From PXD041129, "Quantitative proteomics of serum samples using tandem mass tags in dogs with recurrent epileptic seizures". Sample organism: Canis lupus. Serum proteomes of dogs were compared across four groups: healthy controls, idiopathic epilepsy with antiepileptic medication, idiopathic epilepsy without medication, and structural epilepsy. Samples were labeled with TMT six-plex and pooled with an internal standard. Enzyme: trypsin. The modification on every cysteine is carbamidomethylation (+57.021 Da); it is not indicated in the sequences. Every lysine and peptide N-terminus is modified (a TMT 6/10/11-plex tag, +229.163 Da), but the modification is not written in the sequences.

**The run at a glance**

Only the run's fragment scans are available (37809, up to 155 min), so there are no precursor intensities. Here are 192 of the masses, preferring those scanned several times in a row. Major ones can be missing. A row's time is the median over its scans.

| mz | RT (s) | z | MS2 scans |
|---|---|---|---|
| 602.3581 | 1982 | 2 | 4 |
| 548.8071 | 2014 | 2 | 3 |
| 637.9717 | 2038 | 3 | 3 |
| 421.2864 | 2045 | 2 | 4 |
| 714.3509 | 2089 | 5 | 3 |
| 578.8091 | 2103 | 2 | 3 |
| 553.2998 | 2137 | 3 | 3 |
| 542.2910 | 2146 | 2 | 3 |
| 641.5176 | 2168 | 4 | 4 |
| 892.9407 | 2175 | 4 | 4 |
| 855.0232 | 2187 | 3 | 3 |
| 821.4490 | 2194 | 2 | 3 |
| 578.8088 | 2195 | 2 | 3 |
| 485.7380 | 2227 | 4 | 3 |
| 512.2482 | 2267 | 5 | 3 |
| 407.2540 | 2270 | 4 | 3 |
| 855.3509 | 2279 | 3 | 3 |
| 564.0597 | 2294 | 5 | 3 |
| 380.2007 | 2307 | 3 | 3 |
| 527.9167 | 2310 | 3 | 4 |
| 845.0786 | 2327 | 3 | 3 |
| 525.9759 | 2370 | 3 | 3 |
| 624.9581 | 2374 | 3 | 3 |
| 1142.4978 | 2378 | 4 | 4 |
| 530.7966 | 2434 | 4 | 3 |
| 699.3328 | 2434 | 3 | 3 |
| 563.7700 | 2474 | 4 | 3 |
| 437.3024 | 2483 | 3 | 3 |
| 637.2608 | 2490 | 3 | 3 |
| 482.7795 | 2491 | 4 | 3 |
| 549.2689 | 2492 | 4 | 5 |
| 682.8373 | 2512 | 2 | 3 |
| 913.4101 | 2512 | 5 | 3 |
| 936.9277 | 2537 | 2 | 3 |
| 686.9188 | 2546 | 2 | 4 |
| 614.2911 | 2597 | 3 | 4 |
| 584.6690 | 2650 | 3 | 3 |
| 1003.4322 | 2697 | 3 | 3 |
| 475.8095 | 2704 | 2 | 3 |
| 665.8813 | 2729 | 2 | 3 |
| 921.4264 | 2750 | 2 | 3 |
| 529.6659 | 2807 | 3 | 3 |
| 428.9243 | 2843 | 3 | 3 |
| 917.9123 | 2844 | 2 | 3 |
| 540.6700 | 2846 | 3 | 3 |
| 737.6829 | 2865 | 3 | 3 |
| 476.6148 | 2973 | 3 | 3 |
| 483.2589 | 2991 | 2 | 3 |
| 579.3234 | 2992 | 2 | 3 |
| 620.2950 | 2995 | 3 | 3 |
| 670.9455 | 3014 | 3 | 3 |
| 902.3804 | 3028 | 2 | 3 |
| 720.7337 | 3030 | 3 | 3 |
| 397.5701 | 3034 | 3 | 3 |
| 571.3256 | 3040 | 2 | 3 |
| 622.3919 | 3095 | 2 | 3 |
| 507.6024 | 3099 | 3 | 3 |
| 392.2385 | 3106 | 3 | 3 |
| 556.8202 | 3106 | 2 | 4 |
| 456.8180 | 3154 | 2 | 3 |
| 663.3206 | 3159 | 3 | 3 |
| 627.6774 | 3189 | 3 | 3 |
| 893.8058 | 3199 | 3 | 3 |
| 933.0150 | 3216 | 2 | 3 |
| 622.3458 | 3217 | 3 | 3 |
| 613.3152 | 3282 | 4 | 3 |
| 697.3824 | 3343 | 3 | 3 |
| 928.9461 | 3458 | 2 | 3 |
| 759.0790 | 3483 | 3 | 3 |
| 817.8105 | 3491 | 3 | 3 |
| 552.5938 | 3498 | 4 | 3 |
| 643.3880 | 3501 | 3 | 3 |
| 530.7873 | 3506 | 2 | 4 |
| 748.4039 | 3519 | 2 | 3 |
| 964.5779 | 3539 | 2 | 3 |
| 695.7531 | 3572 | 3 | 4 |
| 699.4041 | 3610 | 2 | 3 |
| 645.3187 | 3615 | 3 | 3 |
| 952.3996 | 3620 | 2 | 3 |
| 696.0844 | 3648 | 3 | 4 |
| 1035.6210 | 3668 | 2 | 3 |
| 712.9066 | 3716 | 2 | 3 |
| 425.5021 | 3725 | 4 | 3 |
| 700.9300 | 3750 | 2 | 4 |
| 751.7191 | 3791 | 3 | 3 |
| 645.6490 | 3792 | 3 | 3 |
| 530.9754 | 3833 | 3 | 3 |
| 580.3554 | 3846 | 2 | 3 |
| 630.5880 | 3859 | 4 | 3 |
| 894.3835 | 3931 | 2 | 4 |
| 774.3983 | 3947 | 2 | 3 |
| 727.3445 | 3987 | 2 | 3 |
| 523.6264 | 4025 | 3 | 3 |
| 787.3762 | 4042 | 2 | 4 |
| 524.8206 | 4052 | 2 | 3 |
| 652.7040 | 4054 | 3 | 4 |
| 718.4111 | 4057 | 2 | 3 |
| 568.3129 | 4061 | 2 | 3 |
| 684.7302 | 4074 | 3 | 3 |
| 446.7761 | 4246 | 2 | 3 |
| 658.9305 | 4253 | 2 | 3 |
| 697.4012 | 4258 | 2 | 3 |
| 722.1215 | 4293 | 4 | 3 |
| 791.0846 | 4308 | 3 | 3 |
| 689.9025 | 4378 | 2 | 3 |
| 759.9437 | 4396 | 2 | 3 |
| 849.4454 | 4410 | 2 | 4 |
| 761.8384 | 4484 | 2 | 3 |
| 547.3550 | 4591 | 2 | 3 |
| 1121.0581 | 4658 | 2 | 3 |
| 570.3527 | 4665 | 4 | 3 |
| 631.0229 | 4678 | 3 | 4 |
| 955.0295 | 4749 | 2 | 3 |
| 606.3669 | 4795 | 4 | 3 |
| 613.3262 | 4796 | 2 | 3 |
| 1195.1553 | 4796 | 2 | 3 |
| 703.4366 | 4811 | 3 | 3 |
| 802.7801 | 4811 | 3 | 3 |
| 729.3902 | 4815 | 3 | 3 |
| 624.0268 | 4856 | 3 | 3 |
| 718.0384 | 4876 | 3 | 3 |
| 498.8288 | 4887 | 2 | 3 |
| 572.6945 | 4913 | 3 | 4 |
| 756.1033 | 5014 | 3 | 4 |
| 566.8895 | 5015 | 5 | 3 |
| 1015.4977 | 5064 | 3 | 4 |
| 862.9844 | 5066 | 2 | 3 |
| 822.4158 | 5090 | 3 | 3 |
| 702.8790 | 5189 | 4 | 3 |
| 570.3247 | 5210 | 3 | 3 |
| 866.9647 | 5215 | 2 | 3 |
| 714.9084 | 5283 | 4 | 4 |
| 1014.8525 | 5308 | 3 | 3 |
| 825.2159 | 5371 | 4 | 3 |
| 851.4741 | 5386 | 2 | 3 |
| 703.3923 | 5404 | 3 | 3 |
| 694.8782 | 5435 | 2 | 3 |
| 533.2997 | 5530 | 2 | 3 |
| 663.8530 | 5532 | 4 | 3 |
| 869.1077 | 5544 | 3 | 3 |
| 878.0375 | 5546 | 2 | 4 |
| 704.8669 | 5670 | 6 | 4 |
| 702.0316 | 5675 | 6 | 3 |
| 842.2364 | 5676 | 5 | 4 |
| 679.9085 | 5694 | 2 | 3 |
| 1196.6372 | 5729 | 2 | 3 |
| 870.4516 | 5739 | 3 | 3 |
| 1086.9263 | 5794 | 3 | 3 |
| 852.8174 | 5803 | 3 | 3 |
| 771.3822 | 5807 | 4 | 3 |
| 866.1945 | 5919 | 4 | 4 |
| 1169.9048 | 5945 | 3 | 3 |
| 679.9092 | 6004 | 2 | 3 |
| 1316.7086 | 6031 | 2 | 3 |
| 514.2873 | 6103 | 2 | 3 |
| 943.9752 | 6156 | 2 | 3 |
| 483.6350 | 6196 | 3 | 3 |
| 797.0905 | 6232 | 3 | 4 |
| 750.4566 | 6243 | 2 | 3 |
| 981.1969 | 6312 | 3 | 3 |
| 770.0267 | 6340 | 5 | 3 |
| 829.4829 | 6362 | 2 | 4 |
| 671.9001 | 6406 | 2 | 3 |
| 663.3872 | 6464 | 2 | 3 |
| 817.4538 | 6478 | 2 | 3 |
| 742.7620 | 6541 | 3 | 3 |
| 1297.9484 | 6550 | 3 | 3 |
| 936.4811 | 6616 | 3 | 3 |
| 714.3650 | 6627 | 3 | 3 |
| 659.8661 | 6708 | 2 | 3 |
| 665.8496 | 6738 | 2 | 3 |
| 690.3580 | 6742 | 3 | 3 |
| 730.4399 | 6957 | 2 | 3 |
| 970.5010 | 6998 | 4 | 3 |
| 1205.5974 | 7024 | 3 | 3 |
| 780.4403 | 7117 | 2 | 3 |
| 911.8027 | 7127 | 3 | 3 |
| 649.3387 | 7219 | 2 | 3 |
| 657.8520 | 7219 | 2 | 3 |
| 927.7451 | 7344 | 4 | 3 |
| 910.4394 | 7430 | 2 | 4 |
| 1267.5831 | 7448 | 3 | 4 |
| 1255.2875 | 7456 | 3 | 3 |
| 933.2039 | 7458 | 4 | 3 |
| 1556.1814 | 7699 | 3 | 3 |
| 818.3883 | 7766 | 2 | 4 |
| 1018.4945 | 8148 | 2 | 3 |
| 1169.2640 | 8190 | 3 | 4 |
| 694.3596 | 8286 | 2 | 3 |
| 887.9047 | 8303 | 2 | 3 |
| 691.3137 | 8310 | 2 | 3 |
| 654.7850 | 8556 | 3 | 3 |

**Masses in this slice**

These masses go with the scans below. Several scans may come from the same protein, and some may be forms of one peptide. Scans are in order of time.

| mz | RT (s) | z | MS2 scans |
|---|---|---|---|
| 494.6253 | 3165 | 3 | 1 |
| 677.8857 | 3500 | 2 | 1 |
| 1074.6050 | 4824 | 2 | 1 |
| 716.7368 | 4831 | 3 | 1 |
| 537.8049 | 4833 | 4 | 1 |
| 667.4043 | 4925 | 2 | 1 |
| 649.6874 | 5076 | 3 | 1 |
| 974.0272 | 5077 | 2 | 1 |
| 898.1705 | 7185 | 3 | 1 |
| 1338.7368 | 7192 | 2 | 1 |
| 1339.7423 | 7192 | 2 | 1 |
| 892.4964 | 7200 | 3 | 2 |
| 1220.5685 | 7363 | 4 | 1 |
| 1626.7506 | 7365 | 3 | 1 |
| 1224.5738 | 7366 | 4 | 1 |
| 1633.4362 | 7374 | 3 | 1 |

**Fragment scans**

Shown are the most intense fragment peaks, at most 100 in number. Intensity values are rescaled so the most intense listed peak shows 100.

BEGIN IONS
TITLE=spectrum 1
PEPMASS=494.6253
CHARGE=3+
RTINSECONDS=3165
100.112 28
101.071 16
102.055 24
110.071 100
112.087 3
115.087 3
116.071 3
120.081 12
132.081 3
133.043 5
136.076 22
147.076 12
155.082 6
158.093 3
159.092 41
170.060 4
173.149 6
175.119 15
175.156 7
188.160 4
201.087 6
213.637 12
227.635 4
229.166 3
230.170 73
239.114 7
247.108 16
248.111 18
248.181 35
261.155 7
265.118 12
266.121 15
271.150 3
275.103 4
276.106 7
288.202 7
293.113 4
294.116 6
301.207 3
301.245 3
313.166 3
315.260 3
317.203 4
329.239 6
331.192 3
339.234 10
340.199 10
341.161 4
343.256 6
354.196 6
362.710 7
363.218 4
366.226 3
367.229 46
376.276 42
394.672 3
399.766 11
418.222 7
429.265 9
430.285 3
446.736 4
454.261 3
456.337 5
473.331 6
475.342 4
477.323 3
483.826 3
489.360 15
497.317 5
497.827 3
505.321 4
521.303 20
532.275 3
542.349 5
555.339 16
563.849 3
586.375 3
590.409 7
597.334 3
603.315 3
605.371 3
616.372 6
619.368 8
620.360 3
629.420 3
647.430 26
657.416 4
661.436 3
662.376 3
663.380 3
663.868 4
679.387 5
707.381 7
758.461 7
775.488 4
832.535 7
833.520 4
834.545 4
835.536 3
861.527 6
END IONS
Ions assigned:
y1+ +K	376.276
y2+ +L	489.360
y3+ +T	590.409
y4+ +G	647.430
y5+ +Q	775.488
y7+++ +GW	340.199
b1+ +H	367.229
b3+ +PG	521.303
b3++	261.155
b4+ +W	707.381
b4++	354.196
b5++ +Q	418.222
b6++ +G	446.736
y4-H2O+	629.420
y5-NH3+	758.461
a1+	339.234
a4+	679.387
int. PGW	341.161
immonium Q	101.071
immonium H	110.071
immonium W	159.092
tag ion	230.170
Candidates, best first:
#1 HPGWQGTLK (almost certain)
From: Bile salt-activated lipase (CEL, A0A8C0RP22)

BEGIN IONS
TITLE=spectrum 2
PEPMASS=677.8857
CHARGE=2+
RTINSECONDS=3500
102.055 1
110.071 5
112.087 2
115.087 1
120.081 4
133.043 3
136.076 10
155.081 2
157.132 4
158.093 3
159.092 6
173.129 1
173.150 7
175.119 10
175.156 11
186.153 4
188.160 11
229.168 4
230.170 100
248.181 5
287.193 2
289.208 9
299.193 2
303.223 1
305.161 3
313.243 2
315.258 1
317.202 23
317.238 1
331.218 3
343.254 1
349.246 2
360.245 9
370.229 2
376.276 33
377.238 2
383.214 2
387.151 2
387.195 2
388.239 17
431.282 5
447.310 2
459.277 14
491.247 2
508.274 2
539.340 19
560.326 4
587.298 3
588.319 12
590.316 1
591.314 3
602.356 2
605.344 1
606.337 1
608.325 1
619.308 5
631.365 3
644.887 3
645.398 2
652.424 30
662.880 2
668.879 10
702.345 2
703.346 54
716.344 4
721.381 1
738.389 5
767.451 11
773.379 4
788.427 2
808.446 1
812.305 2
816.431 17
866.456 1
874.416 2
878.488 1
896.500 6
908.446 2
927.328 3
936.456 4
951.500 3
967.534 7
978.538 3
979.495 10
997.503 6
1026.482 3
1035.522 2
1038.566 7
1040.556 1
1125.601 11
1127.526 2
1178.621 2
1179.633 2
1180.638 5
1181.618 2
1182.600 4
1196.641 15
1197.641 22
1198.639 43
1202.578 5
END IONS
Ions assigned:
y1+ +K	376.276
y2+ +Y	539.340
y3+ +L	652.424
y4+ +D	767.451
y5+ +E	896.500
y6+ +A	967.534
y7+ +A	1038.566
b1+ +S	317.202
b2+ +A	388.239
b3+ +A	459.277
b4+ +E	588.319
b5+ +D	703.346
b6+ +L	816.431
b7+ +Y	979.495
y5-H2O+	878.488
b2-H2O+	370.229
a1+	289.208
a2+	360.245
a3+	431.282
a4+	560.326
a7+	951.500
p-H2O++	668.879
int. AAED	387.151
immonium E	102.055
immonium Y	136.076
tag ion	230.170
Candidates, best first:
#1 SAAEDLYK (almost certain)
From: Apolipoprotein C-II (APOC2, P12278)

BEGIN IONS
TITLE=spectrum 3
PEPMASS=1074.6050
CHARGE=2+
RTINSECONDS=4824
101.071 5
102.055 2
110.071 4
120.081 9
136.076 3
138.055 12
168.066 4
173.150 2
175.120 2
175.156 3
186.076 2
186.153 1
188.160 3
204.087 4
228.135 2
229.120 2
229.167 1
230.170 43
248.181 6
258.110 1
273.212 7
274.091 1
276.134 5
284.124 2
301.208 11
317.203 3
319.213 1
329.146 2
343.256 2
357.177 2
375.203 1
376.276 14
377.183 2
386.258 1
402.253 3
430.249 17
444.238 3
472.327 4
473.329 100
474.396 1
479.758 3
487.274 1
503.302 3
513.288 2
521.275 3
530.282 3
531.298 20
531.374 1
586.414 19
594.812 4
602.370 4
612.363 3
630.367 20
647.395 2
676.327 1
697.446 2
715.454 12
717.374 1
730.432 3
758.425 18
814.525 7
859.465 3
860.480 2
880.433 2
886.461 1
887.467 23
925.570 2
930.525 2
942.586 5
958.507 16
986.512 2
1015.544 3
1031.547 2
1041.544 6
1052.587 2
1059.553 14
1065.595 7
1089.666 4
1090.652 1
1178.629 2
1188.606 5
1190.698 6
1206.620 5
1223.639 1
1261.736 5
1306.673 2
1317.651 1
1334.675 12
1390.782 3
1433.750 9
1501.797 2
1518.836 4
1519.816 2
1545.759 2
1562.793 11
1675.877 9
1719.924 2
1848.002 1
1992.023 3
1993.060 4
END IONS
Ions assigned:
y1+ +K	376.276
y2+ +P	473.329
y3+ +L	586.414
y4+ +E	715.454
y5+ +V	814.525
y6+ +Q	942.586
y8+ +TF	1190.698
y9+ +A	1261.736
y10+ +E	1390.782
y11+ +Q	1518.836
y14+ +ETV	1848.002
b1+ +A	301.208
b2+ +E	430.249
b3+ +T	531.298
b4+ +V	630.367
b5+ +Q	758.425
b6+ +E	887.467
b7+ +A	958.507
b8+ +T	1059.553
b9+ +F	1206.620
b10+ +Q	1334.675
b11+ +V	1433.750
b12+ +E	1562.793
b13+ +L	1675.877
y4-H2O+	697.446
b3-H2O+	513.288
b8-H2O+	1041.544
b9-H2O+	1188.606
b10-NH3+	1317.651
b12-NH3+	1545.759
a1+	273.212
a2+	402.253
a3+	503.302
a4+	602.370
a5+	730.432
a9+	1178.629
p-H2O++	1065.595
int. VQ	228.135
int. VE	229.120
int. QE	258.110
int. FQ	276.134
int. QEA	329.146
int. VQE	357.177
int. FQV	375.203
int. TFQ	377.183
immonium Q	101.071
immonium E	102.055
immonium F	120.081
tag ion	230.170
Candidates, best first:
#1 AETVQEATFQVELPK (almost certain)
From: Inter-alpha-trypsin inhibitor heavy chain 4 (ITIH4, A0A8C0M760)

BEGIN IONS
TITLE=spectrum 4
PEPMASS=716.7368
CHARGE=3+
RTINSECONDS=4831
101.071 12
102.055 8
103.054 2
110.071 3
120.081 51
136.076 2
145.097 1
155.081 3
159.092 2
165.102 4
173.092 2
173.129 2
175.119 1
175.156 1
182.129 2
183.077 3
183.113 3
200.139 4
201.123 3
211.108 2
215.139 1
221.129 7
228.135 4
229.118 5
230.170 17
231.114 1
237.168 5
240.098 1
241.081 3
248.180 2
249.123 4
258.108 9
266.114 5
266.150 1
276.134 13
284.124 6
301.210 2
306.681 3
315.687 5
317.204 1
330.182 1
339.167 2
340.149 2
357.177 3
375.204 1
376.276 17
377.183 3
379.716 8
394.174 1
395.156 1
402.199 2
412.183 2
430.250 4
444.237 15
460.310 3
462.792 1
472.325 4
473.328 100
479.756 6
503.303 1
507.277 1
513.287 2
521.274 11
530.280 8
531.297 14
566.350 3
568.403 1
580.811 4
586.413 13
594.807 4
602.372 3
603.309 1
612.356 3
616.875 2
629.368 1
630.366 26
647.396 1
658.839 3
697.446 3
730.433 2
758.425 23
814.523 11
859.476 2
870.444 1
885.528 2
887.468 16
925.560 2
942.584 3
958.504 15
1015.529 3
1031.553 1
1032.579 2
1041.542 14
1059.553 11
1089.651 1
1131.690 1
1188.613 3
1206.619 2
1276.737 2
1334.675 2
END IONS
The same neutral mass as scan 3, in a different charge state and at about the same time. Shared peaks include that scan's b8+, b9+, b10+, y1+, y2+, y3+, y5+ and y6+.
Ions assigned:
y1+ +K	376.276
y2+ +P	473.328
y2++	237.168
y3+ +L	586.413
y5+ +VE	814.523
y6+ +Q	942.584
y7+ +F	1089.651
b1+ +A	301.210
b2+ +E	430.250
b3+ +T	531.297
b4+ +V	630.366
b5+ +Q	758.425
b6+ +E	887.468
b7+ +A	958.504
b8+ +T	1059.553
b9+ +F	1206.619
b10+ +Q	1334.675
y3-H2O+	568.403
y4-H2O+	697.446
y6-NH3+	925.560
y6-H2O++	462.792
b3-H2O+	513.287
b4-H2O+	612.356
b6-NH3+	870.444
b8-H2O+	1041.542
b9-H2O+	1188.613
a3+	503.303
a4+	602.372
a5+	730.433
a6+	859.476
a8+	1031.553
int. AT-CO	145.097
int. AT-H2O	155.081
int. AT	173.092
int. TV-CO	173.129
int. TV-H2O	183.113
int. VQ-CO	200.139
int. TV	201.123
int. VE-H2O	211.108
int. TF-CO	221.129
int. VQ	228.135
int. VE	229.118
int. TF-H2O	231.114
int. QE-H2O	240.098
int. TF	249.123
int. QE	258.108
int. FQ	276.134
int. VQE-H2O	339.167
int. VQE	357.177
int. FQV	375.204
int. TFQ	377.183
immonium Q	101.071
immonium E	102.055
immonium F	120.081
tag ion	230.170
Candidates, best first:
#1 AETVQEATFQVELPK (almost certain)
From: Inter-alpha-trypsin inhibitor heavy chain 4 (ITIH4, A0A8C0M760)

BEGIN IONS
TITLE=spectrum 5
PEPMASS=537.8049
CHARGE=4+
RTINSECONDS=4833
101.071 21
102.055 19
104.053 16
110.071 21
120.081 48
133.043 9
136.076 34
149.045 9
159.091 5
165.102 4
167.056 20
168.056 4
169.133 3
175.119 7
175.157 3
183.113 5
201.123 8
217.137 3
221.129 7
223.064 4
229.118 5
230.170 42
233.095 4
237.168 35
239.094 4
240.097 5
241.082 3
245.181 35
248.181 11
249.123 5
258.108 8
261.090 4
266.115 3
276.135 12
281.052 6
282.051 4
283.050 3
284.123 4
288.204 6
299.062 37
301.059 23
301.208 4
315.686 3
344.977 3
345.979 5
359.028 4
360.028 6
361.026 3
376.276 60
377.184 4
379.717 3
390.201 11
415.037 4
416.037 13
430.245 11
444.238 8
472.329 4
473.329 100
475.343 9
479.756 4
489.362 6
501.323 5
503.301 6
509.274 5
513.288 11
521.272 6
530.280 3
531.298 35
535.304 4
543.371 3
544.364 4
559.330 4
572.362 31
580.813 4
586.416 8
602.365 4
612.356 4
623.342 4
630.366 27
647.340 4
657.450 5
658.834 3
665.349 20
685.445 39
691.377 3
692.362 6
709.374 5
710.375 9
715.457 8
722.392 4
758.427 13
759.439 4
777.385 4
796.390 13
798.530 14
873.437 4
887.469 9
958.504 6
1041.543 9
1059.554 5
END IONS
Same neutral mass as scan 4, at another charge and at about the same time. Recurring here: scan 4's b5+, b6+, b7+, b8+, y1+, y2+, y2++ and y3+.
Ions assigned:
y1+ +K	376.276
y2+ +P	473.329
y2++	237.168
y3+ +L	586.416
y4+ +E	715.457
b1+ +A	301.208
b3+ +ET	531.298
b4+ +V	630.366
b5+ +Q	758.427
b6+ +E	887.469
b7+ +A	958.504
b8+ +T	1059.554
b3-H2O+	513.288
b4-H2O+	612.356
b8-H2O+	1041.543
a3+	503.301
int. TFQ	377.184
immonium Q	101.071
immonium E	102.055
immonium F	120.081
tag ion	230.170
Candidates, best first:
#1 AETVQEATFQVELPK (almost certain)
From: Inter-alpha-trypsin inhibitor heavy chain 4 (ITIH4, A0A8C0M760)

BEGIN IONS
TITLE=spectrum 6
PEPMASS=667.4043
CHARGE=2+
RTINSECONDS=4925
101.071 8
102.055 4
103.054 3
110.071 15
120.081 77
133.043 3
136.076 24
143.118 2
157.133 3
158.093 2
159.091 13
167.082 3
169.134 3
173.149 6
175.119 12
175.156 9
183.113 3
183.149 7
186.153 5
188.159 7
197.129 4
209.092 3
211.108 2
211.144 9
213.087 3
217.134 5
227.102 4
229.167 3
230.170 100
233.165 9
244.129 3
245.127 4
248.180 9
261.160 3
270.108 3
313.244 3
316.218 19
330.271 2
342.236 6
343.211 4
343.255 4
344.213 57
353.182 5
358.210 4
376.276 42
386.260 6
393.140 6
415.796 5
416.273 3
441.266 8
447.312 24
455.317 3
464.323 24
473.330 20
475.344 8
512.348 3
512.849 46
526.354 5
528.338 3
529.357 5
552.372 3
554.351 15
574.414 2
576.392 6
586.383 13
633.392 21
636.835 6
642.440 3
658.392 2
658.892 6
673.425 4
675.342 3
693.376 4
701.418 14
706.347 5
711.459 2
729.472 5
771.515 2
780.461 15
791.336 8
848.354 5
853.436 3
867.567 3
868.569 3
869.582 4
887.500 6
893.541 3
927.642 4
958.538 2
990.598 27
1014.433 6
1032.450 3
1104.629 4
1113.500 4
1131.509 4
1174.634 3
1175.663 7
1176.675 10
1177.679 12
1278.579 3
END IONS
Ions assigned:
y1+ +K	376.276
y2+ +A	447.312
y3+ +W	633.392
y4+ +F	780.461
y5+ +L	893.541
y6+ +P	990.598
b1+ +N	344.213
b2+ +P	441.266
b3+ +L	554.351
b4+ +F	701.418
b5+ +W	887.500
b6+ +A	958.538
a1+	316.218
a3+	526.354
a4+	673.425
p-NH3++	658.892
int. PLF	358.210
immonium F	120.081
immonium W	159.091
tag ion	230.170
Candidates, best first:
#1 NPLFWAK (almost certain)
From: Bile salt-activated lipase (CEL, A0A8C0RP22)

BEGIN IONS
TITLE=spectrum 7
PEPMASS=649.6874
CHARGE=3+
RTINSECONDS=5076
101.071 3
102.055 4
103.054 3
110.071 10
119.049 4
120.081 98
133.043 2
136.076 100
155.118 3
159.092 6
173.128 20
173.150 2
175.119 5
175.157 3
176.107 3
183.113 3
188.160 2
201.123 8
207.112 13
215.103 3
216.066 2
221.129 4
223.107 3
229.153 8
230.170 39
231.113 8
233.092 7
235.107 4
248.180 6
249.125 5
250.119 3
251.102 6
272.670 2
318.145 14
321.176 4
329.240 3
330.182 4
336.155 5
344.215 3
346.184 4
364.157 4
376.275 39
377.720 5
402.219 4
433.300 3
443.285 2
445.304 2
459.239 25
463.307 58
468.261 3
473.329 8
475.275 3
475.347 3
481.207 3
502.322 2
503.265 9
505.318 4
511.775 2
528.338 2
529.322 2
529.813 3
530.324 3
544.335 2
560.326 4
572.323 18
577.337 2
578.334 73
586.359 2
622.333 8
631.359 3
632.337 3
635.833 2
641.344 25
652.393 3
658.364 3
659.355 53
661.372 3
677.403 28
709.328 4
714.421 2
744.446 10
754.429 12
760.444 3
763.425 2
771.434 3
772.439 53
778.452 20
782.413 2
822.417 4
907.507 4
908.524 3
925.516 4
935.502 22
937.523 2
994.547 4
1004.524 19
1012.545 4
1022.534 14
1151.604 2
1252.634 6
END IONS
Ions assigned:
y1+ +K	376.275
y2+ +S	463.307
y3+ +D	578.334
y4+ +V	677.403
y5+ +T	778.452
y6+ +F	925.516
y7+ +S	1012.545
b1+ +N	344.215
b2+ +D	459.239
b3+ +I	572.323
b4+ +S	659.355
b5+ +I	772.439
b6+ +Y	935.502
b7+ +S	1022.534
y3-H2O+	560.326
y5-H2O+	760.444
y6-H2O+	907.507
y7-H2O+	994.547
b4-H2O+	641.344
b5-H2O+	754.429
b7-H2O+	1004.524
b9-H2O+	1252.634
a4+	631.359
a5+	744.446
int. IS-CO	173.128
int. IS-H2O	183.113
int. IS	201.123
int. SF-CO	207.112
int. VD	215.103
int. FT-CO	221.129
int. YS-CO	223.107
int. FT-H2O	231.113
int. YS-H2O	233.092
int. SF	235.107
int. FT	249.125
int. YS	251.102
int. SFT-H2O	318.145
int. SFT	336.155
immonium F	120.081
immonium Y	136.076
tag ion	230.170
Candidates, best first:
#1 NDISIYSFTVDSK (almost certain)
From: Inter-alpha-trypsin inhibitor heavy chain 4 (ITIH4, A0A8C0M760)

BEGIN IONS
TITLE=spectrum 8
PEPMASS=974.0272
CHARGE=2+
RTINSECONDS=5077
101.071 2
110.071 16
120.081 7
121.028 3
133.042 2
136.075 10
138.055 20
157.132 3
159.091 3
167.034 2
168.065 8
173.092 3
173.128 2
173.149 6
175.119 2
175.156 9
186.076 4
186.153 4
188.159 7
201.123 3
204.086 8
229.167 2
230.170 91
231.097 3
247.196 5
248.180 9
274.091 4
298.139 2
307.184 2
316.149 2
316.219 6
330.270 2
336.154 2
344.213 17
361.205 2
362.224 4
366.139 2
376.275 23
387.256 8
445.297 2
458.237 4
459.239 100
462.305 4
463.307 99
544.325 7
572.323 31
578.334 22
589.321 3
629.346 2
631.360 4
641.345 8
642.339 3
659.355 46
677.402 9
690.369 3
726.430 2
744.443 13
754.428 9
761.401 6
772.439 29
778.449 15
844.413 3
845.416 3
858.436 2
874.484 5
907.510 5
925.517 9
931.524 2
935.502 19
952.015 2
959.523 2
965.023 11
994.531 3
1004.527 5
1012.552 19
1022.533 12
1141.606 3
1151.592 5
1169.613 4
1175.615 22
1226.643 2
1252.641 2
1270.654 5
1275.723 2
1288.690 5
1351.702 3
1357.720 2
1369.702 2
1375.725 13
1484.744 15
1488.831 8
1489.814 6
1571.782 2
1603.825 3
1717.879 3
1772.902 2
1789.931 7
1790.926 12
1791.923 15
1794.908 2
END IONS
Same neutral mass as scan 7, in a different charge state and at about the same time. Recurring here: scan 7's b7+, y1+, y2+, y3+, y4+, y5+, y6+ and y7+.
Ions assigned:
y1+ +K	376.275
y2+ +S	463.307
y3+ +D	578.334
y4+ +V	677.402
y5+ +T	778.449
y6+ +F	925.517
y7+ +S	1012.552
y8+ +Y	1175.615
y9+ +I	1288.690
y10+ +S	1375.725
y12+ +DI	1603.825
b1+ +N	344.213
b2+ +D	459.239
b3+ +I	572.323
b4+ +S	659.355
b5+ +I	772.439
b6+ +Y	935.502
b7+ +S	1022.533
b8+ +F	1169.613
b9+ +T	1270.654
b11+ +VD	1484.744
b12+ +S	1571.782
y2-H2O+	445.297
y6-H2O+	907.510
y7-H2O+	994.531
y10-H2O+	1357.720
b4-H2O+	641.345
b5-H2O+	754.428
b7-H2O+	1004.527
b8-H2O+	1151.592
b9-H2O+	1252.641
b10-H2O+	1351.702
a1+	316.219
a3+	544.325
a4+	631.360
a5+	744.443
a8+	1141.606
p-H2O++	965.023
int. IS-CO	173.128
int. IS	201.123
int. DIS-H2O	298.139
int. DIS	316.149
int. SFT	336.154
immonium F	120.081
immonium Y	136.075
tag ion	230.170
Candidates, best first:
#1 NDISIYSFTVDSK (almost certain)
From: Inter-alpha-trypsin inhibitor heavy chain 4 (ITIH4, A0A8C0M760)

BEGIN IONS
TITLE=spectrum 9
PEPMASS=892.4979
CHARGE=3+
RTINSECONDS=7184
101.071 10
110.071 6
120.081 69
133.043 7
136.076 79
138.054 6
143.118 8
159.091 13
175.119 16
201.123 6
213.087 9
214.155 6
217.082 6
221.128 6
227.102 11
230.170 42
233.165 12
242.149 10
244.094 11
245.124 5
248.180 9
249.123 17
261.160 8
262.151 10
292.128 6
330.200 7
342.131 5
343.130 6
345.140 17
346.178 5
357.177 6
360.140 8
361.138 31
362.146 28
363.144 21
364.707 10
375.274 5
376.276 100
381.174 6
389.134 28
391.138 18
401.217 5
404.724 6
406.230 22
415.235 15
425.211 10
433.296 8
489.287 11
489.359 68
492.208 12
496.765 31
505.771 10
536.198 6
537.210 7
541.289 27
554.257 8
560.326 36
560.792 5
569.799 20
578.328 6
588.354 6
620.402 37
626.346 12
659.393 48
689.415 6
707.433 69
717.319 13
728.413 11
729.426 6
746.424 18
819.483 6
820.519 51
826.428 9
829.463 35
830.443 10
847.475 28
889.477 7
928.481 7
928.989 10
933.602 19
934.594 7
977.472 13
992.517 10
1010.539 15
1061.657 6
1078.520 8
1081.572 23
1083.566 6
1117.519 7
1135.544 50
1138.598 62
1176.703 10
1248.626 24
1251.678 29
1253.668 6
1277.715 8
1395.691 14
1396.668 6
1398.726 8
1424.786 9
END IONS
Ions assigned:
y1+ +K	376.276
y2+ +L	489.359
y3+ +M	620.402
y4+ +S	707.433
y5+ +L	820.519
y6+ +L	933.602
y7+ +Q	1061.657
y8+ +D	1176.703
y9+ +T	1277.715
y10+ +F	1424.786
b3+ +STA	489.287
b4+ +A	560.326
b5+ +V	659.393
b6+ +S	746.424
b7+ +T	847.475
b8+ +Y	1010.539
b9+ +A	1081.572
b10+ +G	1138.598
b11+ +I	1251.678
y4-H2O+	689.415
b6-H2O+	728.413
b7-H2O+	829.463
b8-H2O+	992.517
a7+	819.483
int. LS	201.123
int. QL-CO	214.155
int. TD	217.082
int. FT-CO	221.128
int. IF-CO	233.165
int. QL	242.149
int. DQ	244.094
int. FT	249.123
int. IF	261.160
int. YAG	292.128
int. TDQ	345.140
int. DQL	357.177
int. FTDQ	492.208
immonium Q	101.071
immonium F	120.081
immonium Y	136.076
tag ion	230.170
Candidates, best first:
#1 STAAVSTYAGIFTDQLLSMLK (almost certain)
From: Apolipoprotein C-II (APOC2, P12278)

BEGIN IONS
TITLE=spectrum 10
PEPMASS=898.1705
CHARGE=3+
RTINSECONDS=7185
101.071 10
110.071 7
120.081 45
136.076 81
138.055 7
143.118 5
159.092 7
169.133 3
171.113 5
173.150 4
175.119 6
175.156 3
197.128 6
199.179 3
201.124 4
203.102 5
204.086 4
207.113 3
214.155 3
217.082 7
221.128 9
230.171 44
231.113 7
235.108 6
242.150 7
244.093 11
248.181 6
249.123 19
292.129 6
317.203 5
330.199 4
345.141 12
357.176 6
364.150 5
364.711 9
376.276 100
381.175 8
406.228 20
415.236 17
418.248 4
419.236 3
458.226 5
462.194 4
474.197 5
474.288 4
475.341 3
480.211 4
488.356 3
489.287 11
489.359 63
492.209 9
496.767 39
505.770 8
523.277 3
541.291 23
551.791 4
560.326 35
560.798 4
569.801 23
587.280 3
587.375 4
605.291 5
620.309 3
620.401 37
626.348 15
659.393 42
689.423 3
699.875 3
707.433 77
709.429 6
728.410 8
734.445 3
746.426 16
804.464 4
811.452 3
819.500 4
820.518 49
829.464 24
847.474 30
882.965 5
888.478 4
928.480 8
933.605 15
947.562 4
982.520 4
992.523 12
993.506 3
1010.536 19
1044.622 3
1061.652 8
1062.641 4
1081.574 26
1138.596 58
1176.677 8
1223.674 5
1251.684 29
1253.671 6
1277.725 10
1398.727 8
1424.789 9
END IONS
Ions assigned:
y1+ +K	376.276
y2+ +L	489.359
b1+ +S	317.203
b2+ +T	418.248
b3+ +A	489.287
b4+ +A	560.326
b5+ +V	659.393
b6+ +S	746.426
b7+ +T	847.474
b8+ +Y	1010.536
b9+ +A	1081.574
b10+ +G	1138.596
b11+ +I	1251.684
b6-H2O+	728.410
b7-H2O+	829.464
b8-H2O+	992.523
int. AV-CO	143.118
int. AV	171.113
int. LS	201.124
int. YA-CO	207.113
int. QL-CO	214.155
int. TD	217.082
int. FT-CO	221.128
int. FT-H2O	231.113
int. YA	235.108
int. QL	242.150
int. DQ	244.093
int. FT	249.123
int. YAG	292.129
int. TDQ	345.141
int. DQL	357.176
int. FTD	364.150
int. TDQL	458.226
int. FTDQ	492.209
immonium Q	101.071
immonium F	120.081
immonium Y	136.076
tag ion	230.171
Candidates, best first:
#1 STAAVSTYAGIFTDQLLSM(ox)LK isolated at M+1 (highly likely)
From: Apolipoprotein C-II (APOC2, P12278)

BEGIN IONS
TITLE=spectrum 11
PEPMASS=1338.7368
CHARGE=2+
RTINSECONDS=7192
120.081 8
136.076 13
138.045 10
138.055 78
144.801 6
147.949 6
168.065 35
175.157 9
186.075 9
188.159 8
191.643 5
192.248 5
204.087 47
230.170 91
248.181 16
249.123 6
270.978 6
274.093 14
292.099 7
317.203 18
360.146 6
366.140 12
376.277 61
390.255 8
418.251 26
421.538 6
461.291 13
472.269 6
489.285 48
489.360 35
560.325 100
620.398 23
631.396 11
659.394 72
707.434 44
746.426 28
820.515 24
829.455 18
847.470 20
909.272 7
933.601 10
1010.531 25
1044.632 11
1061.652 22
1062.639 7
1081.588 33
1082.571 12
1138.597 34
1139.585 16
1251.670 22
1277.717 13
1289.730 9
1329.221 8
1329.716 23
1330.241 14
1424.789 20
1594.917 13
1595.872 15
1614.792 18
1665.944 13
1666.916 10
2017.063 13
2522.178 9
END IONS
Ions assigned:
y1+ +K	376.277
y2+ +L	489.360
y3+ +M	620.398
y4+ +S	707.434
y5+ +L	820.515
y6+ +L	933.601
y7+ +Q	1061.652
y9+ +TD	1277.717
y10+ +F	1424.789
y12+ +GI	1594.917
y13+ +A	1665.944
y16+ +STY	2017.063
b1+ +S	317.203
b2+ +T	418.251
b3+ +A	489.285
b4+ +A	560.325
b5+ +V	659.394
b6+ +S	746.426
b7+ +T	847.470
b8+ +Y	1010.531
b9+ +A	1081.588
b10+ +G	1138.597
b11+ +I	1251.670
b14+ +FTD	1614.792
y7-NH3+	1044.632
b7-H2O+	829.455
a2+	390.255
a3+	461.291
a5+	631.396
p-H2O++	1329.221
p-NH3++	1329.716
int. FT	249.123
immonium F	120.081
immonium Y	136.076
tag ion	230.170
Candidates, best first:
#1 STAAVSTYAGIFTDQLLSMLK isolated at M+1 (almost certain)
From: Apolipoprotein C-II (APOC2, P12278)

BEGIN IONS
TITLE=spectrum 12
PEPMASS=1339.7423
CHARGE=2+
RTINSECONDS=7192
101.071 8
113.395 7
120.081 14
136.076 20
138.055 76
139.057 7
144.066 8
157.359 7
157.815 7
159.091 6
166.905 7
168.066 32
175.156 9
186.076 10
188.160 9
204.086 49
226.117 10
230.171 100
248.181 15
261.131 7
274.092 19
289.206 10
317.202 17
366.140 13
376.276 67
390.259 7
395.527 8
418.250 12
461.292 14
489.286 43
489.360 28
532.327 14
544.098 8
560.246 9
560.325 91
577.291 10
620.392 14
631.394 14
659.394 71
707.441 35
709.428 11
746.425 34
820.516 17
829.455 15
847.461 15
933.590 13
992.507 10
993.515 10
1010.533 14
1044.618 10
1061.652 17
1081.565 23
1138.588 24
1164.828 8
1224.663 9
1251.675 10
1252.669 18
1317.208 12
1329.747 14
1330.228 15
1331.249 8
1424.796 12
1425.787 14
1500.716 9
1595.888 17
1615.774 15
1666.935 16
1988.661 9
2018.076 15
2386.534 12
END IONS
Ions assigned:
y1+ +K	376.276
y2+ +L	489.360
y3+ +M	620.392
y4+ +S	707.441
y5+ +L	820.516
y6+ +L	933.590
y7+ +Q	1061.652
y10+ +FTD	1424.796
b1+ +S	317.202
b2+ +T	418.250
b3+ +A	489.286
b4+ +A	560.325
b5+ +V	659.394
b6+ +S	746.425
b7+ +T	847.461
b8+ +Y	1010.533
b9+ +A	1081.565
b10+ +G	1138.588
b11+ +I	1251.675
y7-NH3+	1044.618
b7-H2O+	829.455
b8-H2O+	992.507
a1+	289.206
a2+	390.259
a3+	461.292
a4+	532.327
a5+	631.394
p-NH3++	1329.747
immonium Q	101.071
immonium F	120.081
immonium Y	136.076
tag ion	230.171
b8-H2O+ M+1	993.515
b11+ M+1	1252.669
y10+ M+1	1425.787
Candidates, best first:
#1 STAAVSTYAGIFTDQLLSMLK isolated at M+3 (more likely than not)
#2 STAAVSTYAGIFTDQ(deam)LLSMLK isolated at M+2 (less likely)
Either deamidation, or the instrument picked a heavier isotope.
From: Apolipoprotein C-II (APOC2, P12278)

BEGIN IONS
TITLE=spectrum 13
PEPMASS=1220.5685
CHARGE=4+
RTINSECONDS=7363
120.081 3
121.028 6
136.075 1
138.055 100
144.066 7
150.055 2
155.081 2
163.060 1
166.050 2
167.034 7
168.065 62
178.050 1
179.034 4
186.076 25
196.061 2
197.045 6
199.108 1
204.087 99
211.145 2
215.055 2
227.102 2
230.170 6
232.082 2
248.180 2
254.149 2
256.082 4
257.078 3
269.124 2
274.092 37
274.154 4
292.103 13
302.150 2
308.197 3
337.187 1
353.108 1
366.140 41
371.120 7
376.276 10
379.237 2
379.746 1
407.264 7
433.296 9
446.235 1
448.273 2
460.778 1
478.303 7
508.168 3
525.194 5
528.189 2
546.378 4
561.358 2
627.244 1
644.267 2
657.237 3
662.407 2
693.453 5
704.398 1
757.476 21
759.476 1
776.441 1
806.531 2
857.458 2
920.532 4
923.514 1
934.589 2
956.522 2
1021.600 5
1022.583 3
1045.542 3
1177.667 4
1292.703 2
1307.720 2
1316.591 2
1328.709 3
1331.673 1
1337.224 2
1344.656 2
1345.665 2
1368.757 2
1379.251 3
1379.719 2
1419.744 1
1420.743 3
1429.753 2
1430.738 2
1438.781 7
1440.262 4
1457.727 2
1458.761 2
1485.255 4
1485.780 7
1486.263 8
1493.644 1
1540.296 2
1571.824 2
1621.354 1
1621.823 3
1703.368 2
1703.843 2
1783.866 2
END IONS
Ions assigned:
y1+ +K	376.276
y5+	757.476
y5++	379.237
y6+ +Y	920.532
y6++	460.778
y7+ +T	1021.600
y9+ +GV	1177.667
b2+ +AF	448.273
b3+ +I	561.358
b4+ +T	662.407
b5+ +N	776.441
b6+ +F	923.514
HexNAc fragment	138.055
HexNAc fragment	144.066
HexNAc-2H2O	168.065
HexNAc-H2O	186.076
HexNAc	204.087
NeuAc-H2O	274.092
NeuAc	292.103
HexHexNAc	366.140
Hex2HexNAc	528.189
HexHexNAcNeuAc	657.237
Y0++	1337.224
Y1++	1438.781
Y2++	1540.296
Y3++	1621.354
int. PG	155.081
int. PGN	269.124
immonium F	120.081
immonium Y	136.075
tag ion	230.170
Candidates, best first:
#1 AFITN(HexNAc4Hex5NeuAc2)FSMIIEGVTYPGNIK isolated at M+1 (highly likely)
From: Inter-alpha-trypsin inhibitor heavy chain 4 (ITIH4, A0A8C0M760)

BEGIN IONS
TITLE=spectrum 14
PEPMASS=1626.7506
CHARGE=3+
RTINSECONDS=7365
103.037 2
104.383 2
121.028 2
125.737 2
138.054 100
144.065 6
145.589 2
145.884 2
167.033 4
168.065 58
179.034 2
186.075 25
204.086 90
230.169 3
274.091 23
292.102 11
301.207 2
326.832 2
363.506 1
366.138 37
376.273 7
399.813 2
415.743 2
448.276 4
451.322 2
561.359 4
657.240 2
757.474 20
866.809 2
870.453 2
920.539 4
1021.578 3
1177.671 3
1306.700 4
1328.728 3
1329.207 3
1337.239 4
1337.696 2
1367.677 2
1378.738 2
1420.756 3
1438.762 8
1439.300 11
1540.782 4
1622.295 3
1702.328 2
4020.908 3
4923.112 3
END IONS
Ions assigned:
y1+ +K	376.273
y5+	757.474
y6+ +Y	920.539
y7+ +T	1021.578
y9+ +GV	1177.671
y10+ +E	1306.700
b1+ +A	301.207
b2+ +F	448.276
b3+ +I	561.359
HexNAc fragment	138.054
HexNAc fragment	144.065
HexNAc-2H2O	168.065
HexNAc-H2O	186.075
HexNAc	204.086
NeuAc-H2O	274.091
NeuAc	292.102
HexHexNAc	366.138
HexHexNAcNeuAc	657.240
Y0++	1337.239
Y1++	1438.762
tag ion	230.169
Candidates, best first:
#1 AFITN(HexNAc4Hex5NeuAc2)FSMIIEGVTYPGNIK (highly likely)
From: Inter-alpha-trypsin inhibitor heavy chain 4 (ITIH4, A0A8C0M760)

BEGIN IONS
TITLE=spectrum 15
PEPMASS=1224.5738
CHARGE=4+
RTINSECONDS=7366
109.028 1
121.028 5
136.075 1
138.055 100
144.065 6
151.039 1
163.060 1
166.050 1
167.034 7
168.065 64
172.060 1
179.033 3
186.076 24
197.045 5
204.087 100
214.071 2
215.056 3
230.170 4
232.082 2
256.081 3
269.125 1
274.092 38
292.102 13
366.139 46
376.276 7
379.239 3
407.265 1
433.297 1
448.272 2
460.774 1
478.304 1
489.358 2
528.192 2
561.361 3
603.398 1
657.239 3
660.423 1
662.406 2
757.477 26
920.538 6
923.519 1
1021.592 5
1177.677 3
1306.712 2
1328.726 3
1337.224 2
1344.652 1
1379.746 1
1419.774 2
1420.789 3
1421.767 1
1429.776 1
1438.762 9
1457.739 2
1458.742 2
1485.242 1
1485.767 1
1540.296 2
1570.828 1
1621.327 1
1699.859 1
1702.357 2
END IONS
Ions assigned:
y1+ +K	376.276
y2+ +I	489.358
y3+ +N	603.398
y4+ +G	660.423
y5+ +P	757.477
y5++	379.239
y6+ +Y	920.538
y6++	460.774
y7+ +T	1021.592
y9+ +GV	1177.677
y10+ +E	1306.712
b2+ +AF	448.272
b3+ +I	561.361
b4+ +T	662.406
b6+ +NF	923.519
HexNAc fragment	138.055
HexNAc fragment	144.065
HexNAc-2H2O	168.065
HexNAc-H2O	186.076
HexNAc	204.087
NeuAc-H2O	274.092
NeuAc	292.102
HexHexNAc	366.139
Hex2HexNAc	528.192
HexHexNAcNeuAc	657.239
Y0++	1337.224
Y1++	1438.762
Y3++	1621.327
Y4++	1702.357
int. PGN	269.125
immonium Y	136.075
tag ion	230.170
Candidates, best first:
#1 AFITNFSMIIEGVTYPGNIK carrying about 2222 Da of N-glycan of unsettled composition (highly likely)
From: Inter-alpha-trypsin inhibitor heavy chain 4 (ITIH4, A0A8C0M760)

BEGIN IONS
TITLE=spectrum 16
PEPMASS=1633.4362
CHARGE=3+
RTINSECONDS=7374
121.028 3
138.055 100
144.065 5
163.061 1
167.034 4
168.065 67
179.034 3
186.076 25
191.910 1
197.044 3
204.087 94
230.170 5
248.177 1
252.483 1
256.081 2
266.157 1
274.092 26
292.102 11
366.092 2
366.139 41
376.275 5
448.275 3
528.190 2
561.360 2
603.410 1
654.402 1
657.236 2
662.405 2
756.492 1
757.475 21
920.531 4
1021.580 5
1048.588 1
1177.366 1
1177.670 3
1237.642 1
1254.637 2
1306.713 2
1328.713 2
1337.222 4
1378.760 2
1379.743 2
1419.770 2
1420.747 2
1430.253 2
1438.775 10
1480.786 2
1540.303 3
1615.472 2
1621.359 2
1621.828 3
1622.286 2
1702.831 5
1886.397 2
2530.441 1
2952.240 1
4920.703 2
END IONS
Ions assigned:
y1+ +K	376.275
y3+ +NI	603.410
y5+ +PG	757.475
y6+ +Y	920.531
y7+ +T	1021.580
y9+ +GV	1177.670
y10+ +E	1306.713
b2+ +AF	448.275
b3+ +I	561.360
b4+ +T	662.405
b9-NH3+	1237.642
HexNAc fragment	138.055
HexNAc fragment	144.065
HexNAc-2H2O	168.065
HexNAc-H2O	186.076
HexNAc	204.087
HexHexNAc	366.139
Hex2HexNAc	528.190
Y0++	1337.222
Y1++	1438.775
Y2++	1540.303
Y3++	1621.359
tag ion	230.170
Candidates, best first:
#1 AFITNFSMIIEGVTYPGNIK carrying about 2223 Da of N-glycan of unsettled composition, taking the precursor as the M+2 isotope peak (highly likely)
From: Inter-alpha-trypsin inhibitor heavy chain 4 (ITIH4, A0A8C0M760)

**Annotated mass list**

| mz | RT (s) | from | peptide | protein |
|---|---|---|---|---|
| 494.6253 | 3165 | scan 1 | HPGWQGTLK | CEL |
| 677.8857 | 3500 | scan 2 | SAAEDLYK | APOC2 |
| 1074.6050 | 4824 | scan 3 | AETVQEATFQVELPK | ITIH4 |
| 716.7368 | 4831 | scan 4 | AETVQEATFQVELPK | ITIH4 |
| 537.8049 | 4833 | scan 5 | AETVQEATFQVELPK | ITIH4 |
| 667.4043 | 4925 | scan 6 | NPLFWAK | CEL |
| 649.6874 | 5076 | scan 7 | NDISIYSFTVDSK | ITIH4 |
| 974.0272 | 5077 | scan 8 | NDISIYSFTVDSK | ITIH4 |
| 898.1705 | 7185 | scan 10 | STAAVSTYAGIFTDQLLSM(ox)LK isolated at M+1 | APOC2 |
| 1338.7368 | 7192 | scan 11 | STAAVSTYAGIFTDQLLSMLK isolated at M+1 | APOC2 |
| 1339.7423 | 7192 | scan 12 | STAAVSTYAGIFTDQLLSMLK isolated at M+3 (uncertain) | APOC2 |
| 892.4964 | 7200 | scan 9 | STAAVSTYAGIFTDQLLSMLK | APOC2 |
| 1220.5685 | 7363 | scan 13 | AFITN(HexNAc4Hex5NeuAc2)FSMIIEGVTYPGNIK isolated at M+1 | ITIH4 |
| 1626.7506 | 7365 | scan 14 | AFITN(HexNAc4Hex5NeuAc2)FSMIIEGVTYPGNIK | ITIH4 |
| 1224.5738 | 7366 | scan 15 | AFITNFSMIIEGVTYPGNIK carrying about 2222 Da of N-glycan of unsettled composition | ITIH4 |
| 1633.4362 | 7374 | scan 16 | AFITNFSMIIEGVTYPGNIK plus an N-glycan near 2223 Da; its composition is open, taking the precursor as the M+2 isotope peak | ITIH4 |

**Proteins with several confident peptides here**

- Scans 1 and 6: 2 peptides of Bile salt-activated lipase (CEL, A0A8C0RP22). These scans cover residues 68-76 and 252-258 of its 709 residues.
- Scans 2, 9, 10, 11 and 12: 2 peptides of Apolipoprotein C-II (APOC2, P12278). These scans cover residues 53-60 and 78-98 of its 101 residues.
- Scans 3, 4, 5, 7, 8, 13, 14, 15 and 16: 3 peptides of Inter-alpha-trypsin inhibitor heavy chain 4 (ITIH4, A0A8C0M760). These scans cover residues 105-117, 135-149 and 151-170 of its 986 residues.